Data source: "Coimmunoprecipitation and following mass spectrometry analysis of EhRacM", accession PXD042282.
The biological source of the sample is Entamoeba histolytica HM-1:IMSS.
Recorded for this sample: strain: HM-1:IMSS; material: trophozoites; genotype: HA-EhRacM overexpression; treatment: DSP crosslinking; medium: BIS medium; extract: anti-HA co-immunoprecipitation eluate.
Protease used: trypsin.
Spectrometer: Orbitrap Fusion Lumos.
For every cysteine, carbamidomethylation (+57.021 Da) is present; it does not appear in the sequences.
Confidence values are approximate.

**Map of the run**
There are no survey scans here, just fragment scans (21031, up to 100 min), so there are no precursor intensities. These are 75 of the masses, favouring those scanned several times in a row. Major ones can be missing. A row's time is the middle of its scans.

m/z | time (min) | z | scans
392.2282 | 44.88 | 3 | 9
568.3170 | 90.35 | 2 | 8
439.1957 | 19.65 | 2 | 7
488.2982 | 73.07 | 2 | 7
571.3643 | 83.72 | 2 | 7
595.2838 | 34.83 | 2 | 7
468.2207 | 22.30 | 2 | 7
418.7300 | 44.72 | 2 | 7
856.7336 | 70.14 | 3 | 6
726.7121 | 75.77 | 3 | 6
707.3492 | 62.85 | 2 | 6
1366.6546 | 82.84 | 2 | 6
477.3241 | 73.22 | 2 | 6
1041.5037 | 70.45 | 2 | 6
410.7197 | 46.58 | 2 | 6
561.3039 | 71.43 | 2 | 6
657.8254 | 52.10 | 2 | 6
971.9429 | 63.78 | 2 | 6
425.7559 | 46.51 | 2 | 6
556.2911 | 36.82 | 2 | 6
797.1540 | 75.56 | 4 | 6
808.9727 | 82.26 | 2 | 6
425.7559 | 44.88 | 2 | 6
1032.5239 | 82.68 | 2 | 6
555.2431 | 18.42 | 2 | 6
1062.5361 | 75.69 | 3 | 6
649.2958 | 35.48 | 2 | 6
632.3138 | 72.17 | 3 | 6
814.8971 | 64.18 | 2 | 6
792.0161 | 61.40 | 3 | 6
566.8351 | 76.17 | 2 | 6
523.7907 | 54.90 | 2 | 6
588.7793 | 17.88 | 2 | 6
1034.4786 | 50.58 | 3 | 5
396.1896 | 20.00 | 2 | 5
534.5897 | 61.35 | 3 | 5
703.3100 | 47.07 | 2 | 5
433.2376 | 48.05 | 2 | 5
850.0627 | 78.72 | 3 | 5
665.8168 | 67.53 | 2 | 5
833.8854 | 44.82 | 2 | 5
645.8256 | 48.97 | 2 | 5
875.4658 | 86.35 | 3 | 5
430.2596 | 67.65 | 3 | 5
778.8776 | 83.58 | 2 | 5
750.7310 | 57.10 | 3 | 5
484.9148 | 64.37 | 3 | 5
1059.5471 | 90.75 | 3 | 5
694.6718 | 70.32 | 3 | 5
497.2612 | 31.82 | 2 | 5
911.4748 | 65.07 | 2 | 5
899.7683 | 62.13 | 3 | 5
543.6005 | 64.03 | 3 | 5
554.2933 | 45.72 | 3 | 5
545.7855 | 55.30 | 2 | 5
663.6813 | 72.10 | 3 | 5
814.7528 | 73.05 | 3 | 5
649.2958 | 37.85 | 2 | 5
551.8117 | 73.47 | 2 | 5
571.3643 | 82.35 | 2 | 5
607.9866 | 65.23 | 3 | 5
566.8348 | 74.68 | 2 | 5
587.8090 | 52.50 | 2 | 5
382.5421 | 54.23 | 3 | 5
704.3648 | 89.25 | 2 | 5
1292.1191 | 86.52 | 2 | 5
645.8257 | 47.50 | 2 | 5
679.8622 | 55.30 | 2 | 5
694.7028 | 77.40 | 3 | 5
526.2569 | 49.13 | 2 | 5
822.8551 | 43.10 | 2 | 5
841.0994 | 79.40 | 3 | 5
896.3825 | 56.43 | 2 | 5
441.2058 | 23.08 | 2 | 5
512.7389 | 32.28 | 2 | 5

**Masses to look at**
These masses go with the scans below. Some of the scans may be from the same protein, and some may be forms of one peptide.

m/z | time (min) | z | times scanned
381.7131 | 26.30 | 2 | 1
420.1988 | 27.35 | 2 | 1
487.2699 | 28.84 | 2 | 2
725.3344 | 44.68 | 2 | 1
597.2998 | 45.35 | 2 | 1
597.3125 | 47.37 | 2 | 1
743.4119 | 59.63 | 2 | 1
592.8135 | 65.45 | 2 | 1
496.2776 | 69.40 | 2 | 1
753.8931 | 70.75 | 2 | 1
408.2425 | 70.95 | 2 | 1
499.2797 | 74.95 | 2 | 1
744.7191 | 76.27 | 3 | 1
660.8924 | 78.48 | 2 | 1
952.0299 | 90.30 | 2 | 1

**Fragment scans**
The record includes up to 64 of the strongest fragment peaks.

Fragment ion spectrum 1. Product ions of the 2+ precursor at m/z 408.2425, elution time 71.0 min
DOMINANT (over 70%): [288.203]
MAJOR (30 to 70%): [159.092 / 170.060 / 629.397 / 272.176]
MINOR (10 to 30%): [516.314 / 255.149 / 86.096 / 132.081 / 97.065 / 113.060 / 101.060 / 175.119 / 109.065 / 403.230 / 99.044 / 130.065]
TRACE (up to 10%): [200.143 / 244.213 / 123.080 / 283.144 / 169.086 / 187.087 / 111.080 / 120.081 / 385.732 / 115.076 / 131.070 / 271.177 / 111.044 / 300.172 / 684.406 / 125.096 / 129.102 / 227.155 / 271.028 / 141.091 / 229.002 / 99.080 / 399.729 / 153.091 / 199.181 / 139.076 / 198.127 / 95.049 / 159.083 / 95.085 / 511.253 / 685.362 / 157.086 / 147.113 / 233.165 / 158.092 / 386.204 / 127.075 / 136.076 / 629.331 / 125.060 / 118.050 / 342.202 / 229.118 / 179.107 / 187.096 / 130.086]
Interpreted peaks: 147.11 y1+ +K, 516.31 y5+, 629.40 y6+ +I, 300.17 b2+ +WI, 129.10 y1-H2O+, 130.09 y1-NH3+, 272.18 a2+, 399.73 prec-NH3++, 86.10 immonium L/I, 159.09 immonium W
Ranking:
1. WINAALK: unlikely
Source protein: Carbohydrate kinase PfkB domain-containing protein (EHI_149860, C4M9D1), if the peptide is right

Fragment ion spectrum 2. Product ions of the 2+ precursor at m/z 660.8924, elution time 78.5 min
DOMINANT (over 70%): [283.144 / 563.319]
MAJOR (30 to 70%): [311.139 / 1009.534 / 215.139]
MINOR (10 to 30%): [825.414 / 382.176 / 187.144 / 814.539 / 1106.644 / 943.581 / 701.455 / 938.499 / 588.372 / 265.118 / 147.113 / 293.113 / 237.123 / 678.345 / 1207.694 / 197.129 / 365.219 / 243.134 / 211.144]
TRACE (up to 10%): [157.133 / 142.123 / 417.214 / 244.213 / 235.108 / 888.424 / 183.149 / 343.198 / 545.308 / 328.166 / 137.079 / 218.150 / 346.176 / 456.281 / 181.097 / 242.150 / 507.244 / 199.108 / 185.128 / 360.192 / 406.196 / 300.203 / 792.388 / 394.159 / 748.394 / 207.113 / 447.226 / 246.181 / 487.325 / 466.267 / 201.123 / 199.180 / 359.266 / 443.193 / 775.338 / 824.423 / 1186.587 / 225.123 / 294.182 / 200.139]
Interpreted peaks: 147.11 y1+ +K, 246.18 y2+ +V, 359.27 y3+ +L, 487.33 y4+ +Q, 588.37 y5+ +T, 701.46 y6+ +L, 814.54 y7+ +L, 943.58 y8+ +E, 1106.64 y9+ +Y, 1207.69 y10+ +T, 215.14 b2+ +IT, 507.24 b4+ +YE, 545.31 y9-NH3++, 197.13 b2-H2O+, 360.19 b3-H2O+, 187.14 a2+, 343.20 internal-LTQ, 394.16 internal-TYE, 406.20 internal-YEL, 456.28 internal-LLTQ
Ranking:
1. ITYELLTQLVK: confident
Source protein: Carbohydrate kinase PfkB domain-containing protein (EHI_149860, C4M9D1)
Likely interfering peptide: FYALFDPTFAK (2+), giving 218.15 y2+, 311.14 b2+, 365.22 y3+, 382.18 b3+, 466.27 y4+, 563.32 y5+, 678.35 y6+, 825.41 y7+, 938.50 y8+, 1009.53 y9+

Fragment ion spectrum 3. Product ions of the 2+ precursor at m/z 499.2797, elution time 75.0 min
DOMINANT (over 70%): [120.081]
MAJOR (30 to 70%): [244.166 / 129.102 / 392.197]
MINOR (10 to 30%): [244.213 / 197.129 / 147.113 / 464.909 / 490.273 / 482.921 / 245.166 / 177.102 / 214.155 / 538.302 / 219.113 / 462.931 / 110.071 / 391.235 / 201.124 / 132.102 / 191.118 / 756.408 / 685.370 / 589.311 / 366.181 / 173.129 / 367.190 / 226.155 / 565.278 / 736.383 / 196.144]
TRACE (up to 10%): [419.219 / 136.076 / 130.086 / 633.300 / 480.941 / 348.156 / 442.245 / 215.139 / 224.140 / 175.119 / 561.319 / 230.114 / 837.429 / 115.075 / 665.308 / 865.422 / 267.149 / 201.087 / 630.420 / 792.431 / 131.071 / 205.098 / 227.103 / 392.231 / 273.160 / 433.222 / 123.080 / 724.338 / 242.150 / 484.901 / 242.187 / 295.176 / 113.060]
Interpreted peaks: 147.11 y1+ +K, 244.17 y2+ +P, 391.24 y3+ +F, 538.30 y4+ +F, 685.37 y5+ +F, 756.41 y6+ +A, 242.15 b2+ +QL, 129.10 y1-H2O+, 130.09 y1-NH3+, 226.16 y2-H2O+, 224.14 b2-H2O+, 295.18 b3-H2O+, 442.25 b4-H2O+, 589.31 b5-H2O+, 736.38 b6-H2O+, 214.16 a2+, 490.27 prec-H2O++, 366.18 internal-AFF, 392.20 internal-FFP, 120.08 immonium F
Ranking:
1. QLAFFFPK: confident
Source protein: RNA recognition motif domain containing protein (EHI_017030, C4MAK5)

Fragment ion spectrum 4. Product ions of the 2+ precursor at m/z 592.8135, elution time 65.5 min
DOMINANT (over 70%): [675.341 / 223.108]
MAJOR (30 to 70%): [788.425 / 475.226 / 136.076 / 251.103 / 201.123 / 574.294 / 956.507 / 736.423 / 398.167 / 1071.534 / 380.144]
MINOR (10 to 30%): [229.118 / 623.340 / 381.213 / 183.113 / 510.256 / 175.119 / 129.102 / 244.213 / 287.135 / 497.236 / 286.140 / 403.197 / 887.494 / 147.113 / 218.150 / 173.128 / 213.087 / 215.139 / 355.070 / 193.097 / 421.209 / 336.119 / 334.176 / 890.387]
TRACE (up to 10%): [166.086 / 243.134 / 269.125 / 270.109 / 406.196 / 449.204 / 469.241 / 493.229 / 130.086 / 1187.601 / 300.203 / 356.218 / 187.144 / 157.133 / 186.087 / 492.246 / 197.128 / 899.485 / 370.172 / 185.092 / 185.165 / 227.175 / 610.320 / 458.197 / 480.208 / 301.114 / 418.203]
Interpreted peaks: 147.11 y1+ +K, 218.15 y2+ +A, 381.21 y3+ +Y, 510.26 y4+ +E, 623.34 y5+ +L, 736.42 y6+ +L, 899.49 y7+ +Y, 956.51 y8+ +G, 1071.53 y9+ +D, 229.12 b2+ +LD, 286.14 b3+ +G, 449.20 b4+ +Y, 129.10 y1-H2O+, 130.09 y1-NH3+, 492.25 y4-H2O+, 493.23 y4-NH3+, 201.12 a2+, 421.21 a4+, 334.18 internal-GYL, 336.12 internal-DGY, 356.22 internal-LLE, 406.20 internal-LEY, 136.08 immonium Y
Ranking:
1. LDGYLLEYAK: confident
Source protein: RNA recognition motif domain containing protein (EHI_017030, C4MAK5)
Likely interfering peptide: SYELPDGQVITVGNER (3+), giving 175.12 y1+, 251.10 b2+, 380.14 b3+, 418.20 y3+, 475.23 y4+, 574.29 y5+, 675.34 y6+, 788.43 y7+, 887.49 y8+, 890.39 b8+, 1187.60 y11+

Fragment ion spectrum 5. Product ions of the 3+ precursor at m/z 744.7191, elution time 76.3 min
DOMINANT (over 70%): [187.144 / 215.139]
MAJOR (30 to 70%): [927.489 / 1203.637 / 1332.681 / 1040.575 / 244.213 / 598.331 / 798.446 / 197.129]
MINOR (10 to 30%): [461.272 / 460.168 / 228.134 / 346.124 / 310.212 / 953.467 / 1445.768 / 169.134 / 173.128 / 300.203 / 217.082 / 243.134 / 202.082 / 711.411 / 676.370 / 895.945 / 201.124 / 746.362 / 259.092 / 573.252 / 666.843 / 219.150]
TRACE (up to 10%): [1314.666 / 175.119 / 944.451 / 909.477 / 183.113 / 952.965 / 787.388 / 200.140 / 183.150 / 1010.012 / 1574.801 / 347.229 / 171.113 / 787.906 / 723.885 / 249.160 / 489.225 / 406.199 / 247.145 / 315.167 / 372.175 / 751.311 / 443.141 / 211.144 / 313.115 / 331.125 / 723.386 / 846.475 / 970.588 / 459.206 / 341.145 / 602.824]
Interpreted peaks: 347.23 y3+ +SLK, 461.27 y4+ +N, 598.33 y5+ +H, 711.41 y6+ +I, 798.45 y7+ +S, 927.49 y8+ +E, 1040.58 y9+ +I, 1203.64 y10+ +Y, 1332.68 y11+ +E, 666.84 y11++, 1445.77 y12+ +I, 723.39 y12++, 1574.80 y13+ +E, 787.91 y13++, 895.95 y15++ +SE, 952.97 y16++ +N, 215.14 b2+ +LT, 787.39 b7+, 909.48 y8-H2O+, 1314.67 y11-H2O+, 944.45 y16-NH3++, 197.13 b2-H2O+, 310.21 b3-H2O+, 187.14 a2+, 173.13 internal-SI-CO, 183.11 internal-SI-H2O, 200.14 internal-LN-CO, 201.12 internal-SI, 202.08 internal-NS, 217.08 internal-SE, 228.13 internal-LN, 243.13 internal-EI, 259.09 internal-EE, 313.12 internal-NSE-H2O, 315.17 internal-LNS, 331.13 internal-NSE, 346.12 internal-SEE, 372.18 internal-EEI, 406.20 internal-IEY, 459.21 internal-SEEI, 460.17 internal-NSEE, 723.89 y12++ isotope, 953.47 y16++ isotope
Ranking:
1. LTLNSEEIEYIESIHNSLK: confident
Source protein: PH-protein kinase domain containing protein (EHI_197790, C4M8K1)

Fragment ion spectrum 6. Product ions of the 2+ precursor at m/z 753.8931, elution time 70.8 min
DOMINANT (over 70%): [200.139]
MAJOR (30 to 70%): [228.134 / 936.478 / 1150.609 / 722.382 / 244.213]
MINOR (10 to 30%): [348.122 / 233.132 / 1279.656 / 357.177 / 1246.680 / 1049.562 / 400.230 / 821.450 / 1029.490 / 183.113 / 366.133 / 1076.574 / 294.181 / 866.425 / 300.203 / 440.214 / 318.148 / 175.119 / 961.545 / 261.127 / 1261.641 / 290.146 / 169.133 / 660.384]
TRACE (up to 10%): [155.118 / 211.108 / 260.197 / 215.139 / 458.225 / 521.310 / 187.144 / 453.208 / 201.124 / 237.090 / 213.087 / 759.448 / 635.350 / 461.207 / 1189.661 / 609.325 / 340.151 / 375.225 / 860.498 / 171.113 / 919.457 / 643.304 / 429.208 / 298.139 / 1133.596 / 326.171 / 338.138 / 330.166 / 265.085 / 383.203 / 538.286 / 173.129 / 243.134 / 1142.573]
Interpreted peaks: 294.18 y2+ +FK, 521.31 y4+ +NL, 635.35 y5+ +N, 722.38 y6+ +S, 821.45 y7+ +V, 936.48 y8+ +D, 1049.56 y9+ +L, 1150.61 y10+ +T, 1279.66 y11+ +E, 228.13 b2+ +NL, 357.18 b3+ +E, 458.23 b4+ +T, 919.46 y8-NH3+, 1261.64 y11-H2O+, 211.11 b2-NH3+, 340.15 b3-NH3+, 440.21 b4-H2O+, 200.14 a2+, 187.14 internal-TL-CO, 215.14 internal-TL, 243.13 internal-LE, 330.17 internal-TLD, 429.21 internal-SNNL
Ranking:
1. NLETLDVSNNLFK: confident
Source protein: Leucine rich repeat / protein phosphatase 2C domain containing protein (EHI_137760, C4LZD9)

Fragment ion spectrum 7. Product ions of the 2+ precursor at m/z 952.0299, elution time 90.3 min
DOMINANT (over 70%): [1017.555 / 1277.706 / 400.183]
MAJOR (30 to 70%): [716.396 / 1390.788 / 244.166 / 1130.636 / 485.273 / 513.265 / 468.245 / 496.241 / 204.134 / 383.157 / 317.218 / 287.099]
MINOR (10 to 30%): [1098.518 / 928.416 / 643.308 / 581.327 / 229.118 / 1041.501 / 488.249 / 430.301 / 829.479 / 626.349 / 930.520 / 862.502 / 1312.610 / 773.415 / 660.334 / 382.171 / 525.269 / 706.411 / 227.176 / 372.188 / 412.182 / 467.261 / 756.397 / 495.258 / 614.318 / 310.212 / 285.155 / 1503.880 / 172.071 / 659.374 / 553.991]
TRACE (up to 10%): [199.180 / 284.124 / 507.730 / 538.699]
Interpreted peaks: 204.13 y2+ +GK, 317.22 y3+ +L, 430.30 y4+ +L, 659.37 y6+ +ND, 716.40 y7+ +G, 829.48 y8+ +I, 930.52 y9+ +T, 1017.56 y10+ +S, 1130.64 y11+ +I, 1277.71 y12+ +F, 1390.79 y13+ +L, 1503.88 y14+ +I, 285.16 b3+ +IGN, 400.18 b4+ +D, 513.27 b5+ +I, 626.35 b6+ +L, 773.42 b7+ +F, 382.17 b4-H2O+, 383.16 b4-NH3+, 495.26 b5-H2O+, 496.24 b5-NH3+, 756.40 b7-NH3+, 372.19 a4+, 485.27 a5+, 172.07 internal-GN, 199.18 internal-IL-CO, 227.18 internal-IL, 229.12 internal-DI, 287.10 internal-GND
Ranking:
1. IGNDILFISTIGNDLLGK: confident
Source protein: Carbohydrate kinase PfkB domain-containing protein (EHI_149860, C4M9D1)

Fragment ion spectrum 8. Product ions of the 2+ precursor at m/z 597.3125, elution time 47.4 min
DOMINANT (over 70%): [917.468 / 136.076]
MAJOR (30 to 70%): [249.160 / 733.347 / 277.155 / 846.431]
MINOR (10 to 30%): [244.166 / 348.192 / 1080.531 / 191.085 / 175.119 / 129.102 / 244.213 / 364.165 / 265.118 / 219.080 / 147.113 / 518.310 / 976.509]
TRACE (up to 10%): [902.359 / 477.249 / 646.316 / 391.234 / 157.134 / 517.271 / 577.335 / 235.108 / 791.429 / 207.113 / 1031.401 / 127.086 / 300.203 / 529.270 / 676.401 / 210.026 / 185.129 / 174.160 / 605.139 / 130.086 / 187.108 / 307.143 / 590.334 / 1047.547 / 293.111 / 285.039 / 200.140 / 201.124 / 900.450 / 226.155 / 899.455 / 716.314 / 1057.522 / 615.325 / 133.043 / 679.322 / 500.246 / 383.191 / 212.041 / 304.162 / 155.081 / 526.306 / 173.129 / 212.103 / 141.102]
Interpreted peaks: 175.12 y1+ +R, 304.16 y2+ +E, 517.27 y4+ +NV, 646.32 y5+ +E, 733.35 y6+ +S, 846.43 y7+ +I, 917.47 y8+ +A, 1080.53 y9+ +Y, 277.16 b2+ +IY, 348.19 b3+ +A, 500.25 y4-NH3+, 716.31 y6-NH3+, 899.46 y8-H2O+, 900.45 y8-NH3+, 249.16 a2+, 157.13 internal-AI-CO, 173.13 internal-IS-CO, 185.13 internal-AI, 201.12 internal-IS, 207.11 internal-YA-CO, 235.11 internal-YA, 136.08 immonium Y
Ranking:
1. IYAISENVER: confident
Source protein: RNA recognition motif domain containing protein (EHI_017030, C4MAK5)
Likely interfering peptide: M[+15.9949]AGQDVSVFPK (2+), giving 147.11 y1+, 219.08 b2+, 244.17 y2+, 391.23 y3+, 577.34 y5+, 676.40 y6+, 791.43 y7+, 976.51 y9+, 1047.55 y10+

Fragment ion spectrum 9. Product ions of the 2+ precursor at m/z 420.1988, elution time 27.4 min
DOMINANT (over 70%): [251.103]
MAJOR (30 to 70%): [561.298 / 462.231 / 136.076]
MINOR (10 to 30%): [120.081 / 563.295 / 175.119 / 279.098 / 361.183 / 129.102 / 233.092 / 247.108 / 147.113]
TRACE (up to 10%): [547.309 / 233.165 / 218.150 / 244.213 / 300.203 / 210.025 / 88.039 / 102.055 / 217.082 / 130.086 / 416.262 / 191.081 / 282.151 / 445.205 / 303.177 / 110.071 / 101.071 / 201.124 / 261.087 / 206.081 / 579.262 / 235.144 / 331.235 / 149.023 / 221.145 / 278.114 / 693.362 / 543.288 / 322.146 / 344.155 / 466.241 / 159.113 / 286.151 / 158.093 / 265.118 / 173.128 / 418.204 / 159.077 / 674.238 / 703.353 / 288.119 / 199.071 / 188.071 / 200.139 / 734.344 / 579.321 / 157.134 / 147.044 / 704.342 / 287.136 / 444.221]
Interpreted peaks: 175.12 y1+ +R, 361.18 y3+ +GE, 462.23 y4+ +T, 561.30 y5+ +V, 279.10 b2+ +DY, 158.09 y1-NH3+, 286.15 y2-H2O+, 287.14 y2-NH3+, 344.16 y3-NH3+, 444.22 y4-H2O+, 445.21 y4-NH3+, 543.29 y5-H2O+, 261.09 b2-H2O+, 88.04 a1+, 251.10 a2+, 159.08 internal-TG, 173.13 internal-VT-CO, 201.12 internal-VT, 288.12 internal-TGE, 102.06 immonium E, 136.08 immonium Y
Ranking:
1. DYVTGER: confident
Source protein: RNA recognition motif domain containing protein (EHI_017030, C4MAK5)

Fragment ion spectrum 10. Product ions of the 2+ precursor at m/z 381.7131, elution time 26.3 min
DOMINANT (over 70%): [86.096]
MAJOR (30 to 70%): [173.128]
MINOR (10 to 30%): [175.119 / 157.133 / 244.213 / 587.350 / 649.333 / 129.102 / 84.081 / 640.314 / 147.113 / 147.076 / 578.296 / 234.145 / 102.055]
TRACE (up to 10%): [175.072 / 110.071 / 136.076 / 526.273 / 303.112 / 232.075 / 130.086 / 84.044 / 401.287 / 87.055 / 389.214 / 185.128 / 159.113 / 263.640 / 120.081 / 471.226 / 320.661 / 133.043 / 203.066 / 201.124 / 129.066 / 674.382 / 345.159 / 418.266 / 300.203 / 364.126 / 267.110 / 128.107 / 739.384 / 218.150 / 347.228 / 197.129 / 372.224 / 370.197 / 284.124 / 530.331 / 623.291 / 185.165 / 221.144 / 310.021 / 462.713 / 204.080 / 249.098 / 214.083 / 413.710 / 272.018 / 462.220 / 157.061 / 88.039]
Interpreted peaks: 147.11 y1+ +K, 234.15 y2+ +S, 347.23 y3+ +I, 418.27 y4+ +A, 578.30 y5+ +C, 649.33 y6+ +A, 185.13 b2+ +LA, 345.16 b3+ +C, 129.10 y1-H2O+, 130.09 y1-NH3+, 201.12 y4-NH3++, 157.13 a2+, 303.11 internal-ACA, 84.08 immonium K-NH3, 86.10 immonium L/I, 133.04 immonium C(cam)
Ranking:
1. LACAISK: confident
Source protein: RNA recognition motif domain containing protein (EHI_017030, C4MAK5)
Likely interfering peptide: SIDSVNHVDR (3+), giving 175.12 y1+, 389.21 y3+, 526.27 y4+, 640.31 y5+, 739.38 y6+

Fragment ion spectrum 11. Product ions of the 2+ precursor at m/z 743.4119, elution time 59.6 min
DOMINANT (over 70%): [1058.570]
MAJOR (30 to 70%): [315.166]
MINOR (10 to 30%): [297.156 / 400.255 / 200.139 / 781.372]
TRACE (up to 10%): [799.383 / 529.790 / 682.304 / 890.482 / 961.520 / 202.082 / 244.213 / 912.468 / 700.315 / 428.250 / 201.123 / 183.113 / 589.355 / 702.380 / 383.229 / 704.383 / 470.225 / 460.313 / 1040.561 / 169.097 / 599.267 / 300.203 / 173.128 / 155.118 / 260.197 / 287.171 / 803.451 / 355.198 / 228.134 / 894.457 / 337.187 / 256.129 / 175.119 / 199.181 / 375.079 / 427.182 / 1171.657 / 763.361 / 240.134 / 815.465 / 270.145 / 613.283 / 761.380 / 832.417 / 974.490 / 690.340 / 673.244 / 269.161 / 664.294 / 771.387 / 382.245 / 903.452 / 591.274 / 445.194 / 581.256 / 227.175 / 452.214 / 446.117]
Interpreted peaks: 260.20 y2+ +IK, 460.31 y4+ +TV, 589.36 y5+ +E, 704.38 y6+ +D, 803.45 y7+ +V, 890.48 y8+ +S, 961.52 y9+ +A, 1058.57 y10+ +P, 529.79 y10++, 1171.66 y11+ +I, 201.12 b2+ +LS, 315.17 b3+ +N, 428.25 b4+ +I, 1040.56 y10-H2O+, 183.11 b2-H2O+, 297.16 b3-H2O+, 173.13 a2+, 287.17 a3+, 400.26 a4+, 169.10 internal-PA, 200.14 internal-NI-CO, 202.08 internal-SN, 228.13 internal-NI, 256.13 internal-PAS, 355.20 internal-PASV, 445.19 internal-VDET, 470.23 internal-PASVD, 599.27 internal-PASVDE
Ranking:
1. LSNIPASVDETVIK: confident
Source protein: RNA recognition motif domain containing protein (EHI_017030, C4MAK5)

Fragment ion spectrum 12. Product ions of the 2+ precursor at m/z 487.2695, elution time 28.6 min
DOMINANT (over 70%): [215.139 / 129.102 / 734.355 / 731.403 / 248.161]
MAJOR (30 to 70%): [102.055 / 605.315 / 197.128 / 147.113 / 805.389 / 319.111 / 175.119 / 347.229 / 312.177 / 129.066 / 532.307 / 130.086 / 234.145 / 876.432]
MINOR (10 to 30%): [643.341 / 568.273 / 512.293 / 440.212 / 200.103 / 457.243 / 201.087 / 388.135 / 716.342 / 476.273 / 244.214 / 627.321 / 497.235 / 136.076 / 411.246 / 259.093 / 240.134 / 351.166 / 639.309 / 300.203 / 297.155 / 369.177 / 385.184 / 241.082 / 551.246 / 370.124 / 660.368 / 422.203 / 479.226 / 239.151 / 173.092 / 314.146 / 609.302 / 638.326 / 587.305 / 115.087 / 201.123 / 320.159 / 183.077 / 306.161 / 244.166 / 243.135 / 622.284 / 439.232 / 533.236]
Interpreted peaks: 147.11 y1+ +K, 234.15 y2+ +S, 347.23 y3+ +I, 532.31 y5+ +NA, 660.37 y6+ +Q, 731.40 y7+ +A, 243.14 b2+ +EI, 129.10 y1-H2O+, 130.09 y1-NH3+, 201.12 y4-NH3++, 643.34 y6-NH3+, 609.30 b6-H2O+, 102.06 a1+, 215.14 a2+, 314.15 internal-AQN, 385.18 internal-AQNA
Ranking:
1. EIAQNAISK: confident
Source protein: RNA recognition motif domain containing protein (EHI_017030, C4MAK5)
Likely interfering peptide: QKEAQAAEEEVTK (3+), giving 248.16 y2+, 457.24 b4+, 476.27 y4+, 605.32 y5+, 734.36 y6+, 805.39 y7+, 876.43 y8+

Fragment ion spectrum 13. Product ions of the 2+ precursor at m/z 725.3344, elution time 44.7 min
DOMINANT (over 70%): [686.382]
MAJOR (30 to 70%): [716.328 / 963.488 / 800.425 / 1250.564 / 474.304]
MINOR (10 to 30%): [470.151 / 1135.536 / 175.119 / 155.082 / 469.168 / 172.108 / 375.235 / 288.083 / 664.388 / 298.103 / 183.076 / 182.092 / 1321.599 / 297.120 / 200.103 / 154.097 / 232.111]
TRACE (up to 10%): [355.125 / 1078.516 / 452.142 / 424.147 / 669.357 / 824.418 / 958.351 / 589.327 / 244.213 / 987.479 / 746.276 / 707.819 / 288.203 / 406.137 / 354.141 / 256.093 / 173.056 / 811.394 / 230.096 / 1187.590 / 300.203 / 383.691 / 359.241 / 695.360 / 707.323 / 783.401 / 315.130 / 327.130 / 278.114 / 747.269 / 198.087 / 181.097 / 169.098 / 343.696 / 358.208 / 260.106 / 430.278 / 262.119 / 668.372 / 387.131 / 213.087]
Interpreted peaks: 175.12 y1+ +R, 288.20 y2+ +I, 375.24 y3+ +S, 474.30 y4+ +V, 589.33 y5+ +D, 686.38 y6+ +P, 343.70 y6++, 800.43 y7+ +N, 963.49 y8+ +Y, 1078.52 y9+ +D, 1135.54 y10+ +G, 1250.56 y11+ +D, 1321.60 y12+ +A, 200.10 b2+ +QA, 315.13 b3+ +D, 358.21 y3-NH3+, 668.37 y6-H2O+, 669.36 y6-NH3+, 783.40 y7-NH3+, 182.09 b2-H2O+, 183.08 b2-NH3+, 297.12 b3-H2O+, 298.10 b3-NH3+, 354.14 b4-H2O+, 355.13 b4-NH3+, 469.17 b5-H2O+, 470.15 b5-NH3+, 746.28 b7-H2O+, 958.35 b9-H2O+, 172.11 a2+, 716.33 prec-H2O++, 173.06 internal-DG, 213.09 internal-PD, 278.11 internal-YN, 288.08 internal-DGD, 327.13 internal-NPD
Ranking:
1. QADGDYNPDVSIR: confident
Source protein: RNA recognition motif domain containing protein (EHI_017030, C4MAK5)

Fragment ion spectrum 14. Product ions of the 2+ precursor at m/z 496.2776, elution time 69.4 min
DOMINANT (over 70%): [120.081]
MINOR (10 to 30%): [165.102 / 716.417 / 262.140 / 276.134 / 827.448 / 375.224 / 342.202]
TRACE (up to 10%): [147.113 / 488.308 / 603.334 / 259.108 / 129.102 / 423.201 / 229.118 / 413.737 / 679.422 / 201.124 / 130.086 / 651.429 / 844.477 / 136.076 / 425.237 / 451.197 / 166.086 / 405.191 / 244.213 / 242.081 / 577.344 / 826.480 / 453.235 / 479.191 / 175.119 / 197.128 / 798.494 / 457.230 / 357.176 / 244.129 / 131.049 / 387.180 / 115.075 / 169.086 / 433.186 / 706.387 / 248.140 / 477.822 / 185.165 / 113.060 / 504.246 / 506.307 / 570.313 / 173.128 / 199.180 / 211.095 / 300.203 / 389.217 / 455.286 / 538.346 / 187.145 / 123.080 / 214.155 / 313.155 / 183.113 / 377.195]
Interpreted peaks: 147.11 y1+ +K, 262.14 y2+ +D, 375.22 y3+ +L, 488.31 y4+ +I, 603.33 y5+ +D, 716.42 y6+ +L, 844.48 y7+ +Q, 276.13 b2+ +FQ, 389.22 b3+ +L, 504.25 b4+ +D, 129.10 y1-H2O+, 130.09 y1-NH3+, 244.13 y2-H2O+, 827.45 y7-NH3+, 413.74 y7-H2O++, 259.11 b2-NH3+, 248.14 a2+, 201.12 internal-LD-CO, 229.12 internal-LD, 342.20 internal-LDI, 357.18 internal-QLD, 455.29 internal-LDIL, 457.23 internal-DILD, 120.08 immonium F
Ranking:
1. FQLDILDK: confident
Source protein: Uncharacterized protein (EHI_177380, C4LY42)

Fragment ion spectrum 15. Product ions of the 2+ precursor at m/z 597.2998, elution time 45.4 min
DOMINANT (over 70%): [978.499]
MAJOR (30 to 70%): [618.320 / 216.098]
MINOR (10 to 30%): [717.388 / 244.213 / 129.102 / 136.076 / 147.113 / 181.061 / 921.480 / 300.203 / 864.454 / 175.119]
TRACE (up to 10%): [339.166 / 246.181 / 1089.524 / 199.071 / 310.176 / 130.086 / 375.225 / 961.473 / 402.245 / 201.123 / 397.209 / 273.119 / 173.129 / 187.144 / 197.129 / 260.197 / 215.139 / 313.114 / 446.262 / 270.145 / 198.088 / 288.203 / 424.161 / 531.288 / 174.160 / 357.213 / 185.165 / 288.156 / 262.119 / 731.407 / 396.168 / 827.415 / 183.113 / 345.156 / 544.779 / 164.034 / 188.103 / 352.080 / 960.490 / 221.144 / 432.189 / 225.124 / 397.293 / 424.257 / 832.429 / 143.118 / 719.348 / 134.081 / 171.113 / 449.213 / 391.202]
Interpreted peaks: 175.12 y1+ +R, 288.20 y2+ +L, 402.25 y3+ +N, 531.29 y4+ +E, 618.32 y5+ +S, 717.39 y6+ +V, 864.45 y7+ +F, 921.48 y8+ +G, 978.50 y9+ +G, 216.10 b2+ +SQ, 273.12 b3+ +G, 960.49 y9-H2O+, 961.47 y9-NH3+, 1089.52 y10-NH3+, 544.78 y10-H2O++, 198.09 b2-H2O+, 199.07 b2-NH3+, 313.11 b4-NH3+, 188.10 a2+, 262.12 internal-GGF
Ranking:
1. SQGGFVSENLR: confident
Source protein: Leucine rich repeat / protein phosphatase 2C domain containing protein (EHI_137760, C4LZD9)

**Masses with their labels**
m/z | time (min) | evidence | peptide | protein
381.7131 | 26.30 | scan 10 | LACAISK | RNA recognition motif domain containing protein (C4MAK5)
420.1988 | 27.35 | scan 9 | DYVTGER | RNA recognition motif domain containing protein (C4MAK5)
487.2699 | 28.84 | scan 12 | EIAQNAISK | RNA recognition motif domain containing protein (C4MAK5)
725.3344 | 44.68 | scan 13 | QADGDYNPDVSIR | RNA recognition motif domain containing protein (C4MAK5)
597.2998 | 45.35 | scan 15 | SQGGFVSENLR | Leucine rich repeat / protein phosphatase 2C domain containing protein (C4LZD9)
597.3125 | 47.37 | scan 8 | IYAISENVER | RNA recognition motif domain containing protein (C4MAK5)
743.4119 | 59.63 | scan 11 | LSNIPASVDETVIK | RNA recognition motif domain containing protein (C4MAK5)
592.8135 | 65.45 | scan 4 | LDGYLLEYAK | RNA recognition motif domain containing protein (C4MAK5)
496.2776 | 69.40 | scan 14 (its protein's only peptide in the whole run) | FQLDILDK | Uncharacterized protein (C4LY42) (rests on one peptide)
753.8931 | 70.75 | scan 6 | NLETLDVSNNLFK | Leucine rich repeat / protein phosphatase 2C domain containing protein (C4LZD9)
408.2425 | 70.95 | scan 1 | WINAALK (only a guess) | Carbohydrate kinase PfkB domain-containing protein (C4M9D1), if the peptide is right
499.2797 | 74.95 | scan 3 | QLAFFFPK | RNA recognition motif domain containing protein (C4MAK5)
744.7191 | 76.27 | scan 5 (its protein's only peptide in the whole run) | LTLNSEEIEYIESIHNSLK | PH-protein kinase domain containing protein (C4M8K1) (rests on one peptide)
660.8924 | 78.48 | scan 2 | ITYELLTQLVK | Carbohydrate kinase PfkB domain-containing protein (C4M9D1)
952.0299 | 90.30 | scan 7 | IGNDILFISTIGNDLLGK | Carbohydrate kinase PfkB domain-containing protein (C4M9D1)

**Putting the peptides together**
- Scans 2 and 7: 2 peptides of Carbohydrate kinase PfkB domain-containing protein (EHI_149860, C4M9D1). These scans cover residues 419-436 and 674-684 of its 691 residues. Scan 1 may belong here too.
- Scans 3, 4, 8, 9, 10, 11, 12 and 13: 8 peptides of RNA recognition motif domain containing protein (EHI_017030, C4MAK5). These scans cover residues 13-20, 35-44, 138-164, 185-191 and 203-228 of its 232 residues.
- Scans 6 and 15: 2 peptides of Leucine rich repeat / protein phosphatase 2C domain containing protein (EHI_137760, C4LZD9). These scans cover residues 266-278 and 726-736 of its 833 residues.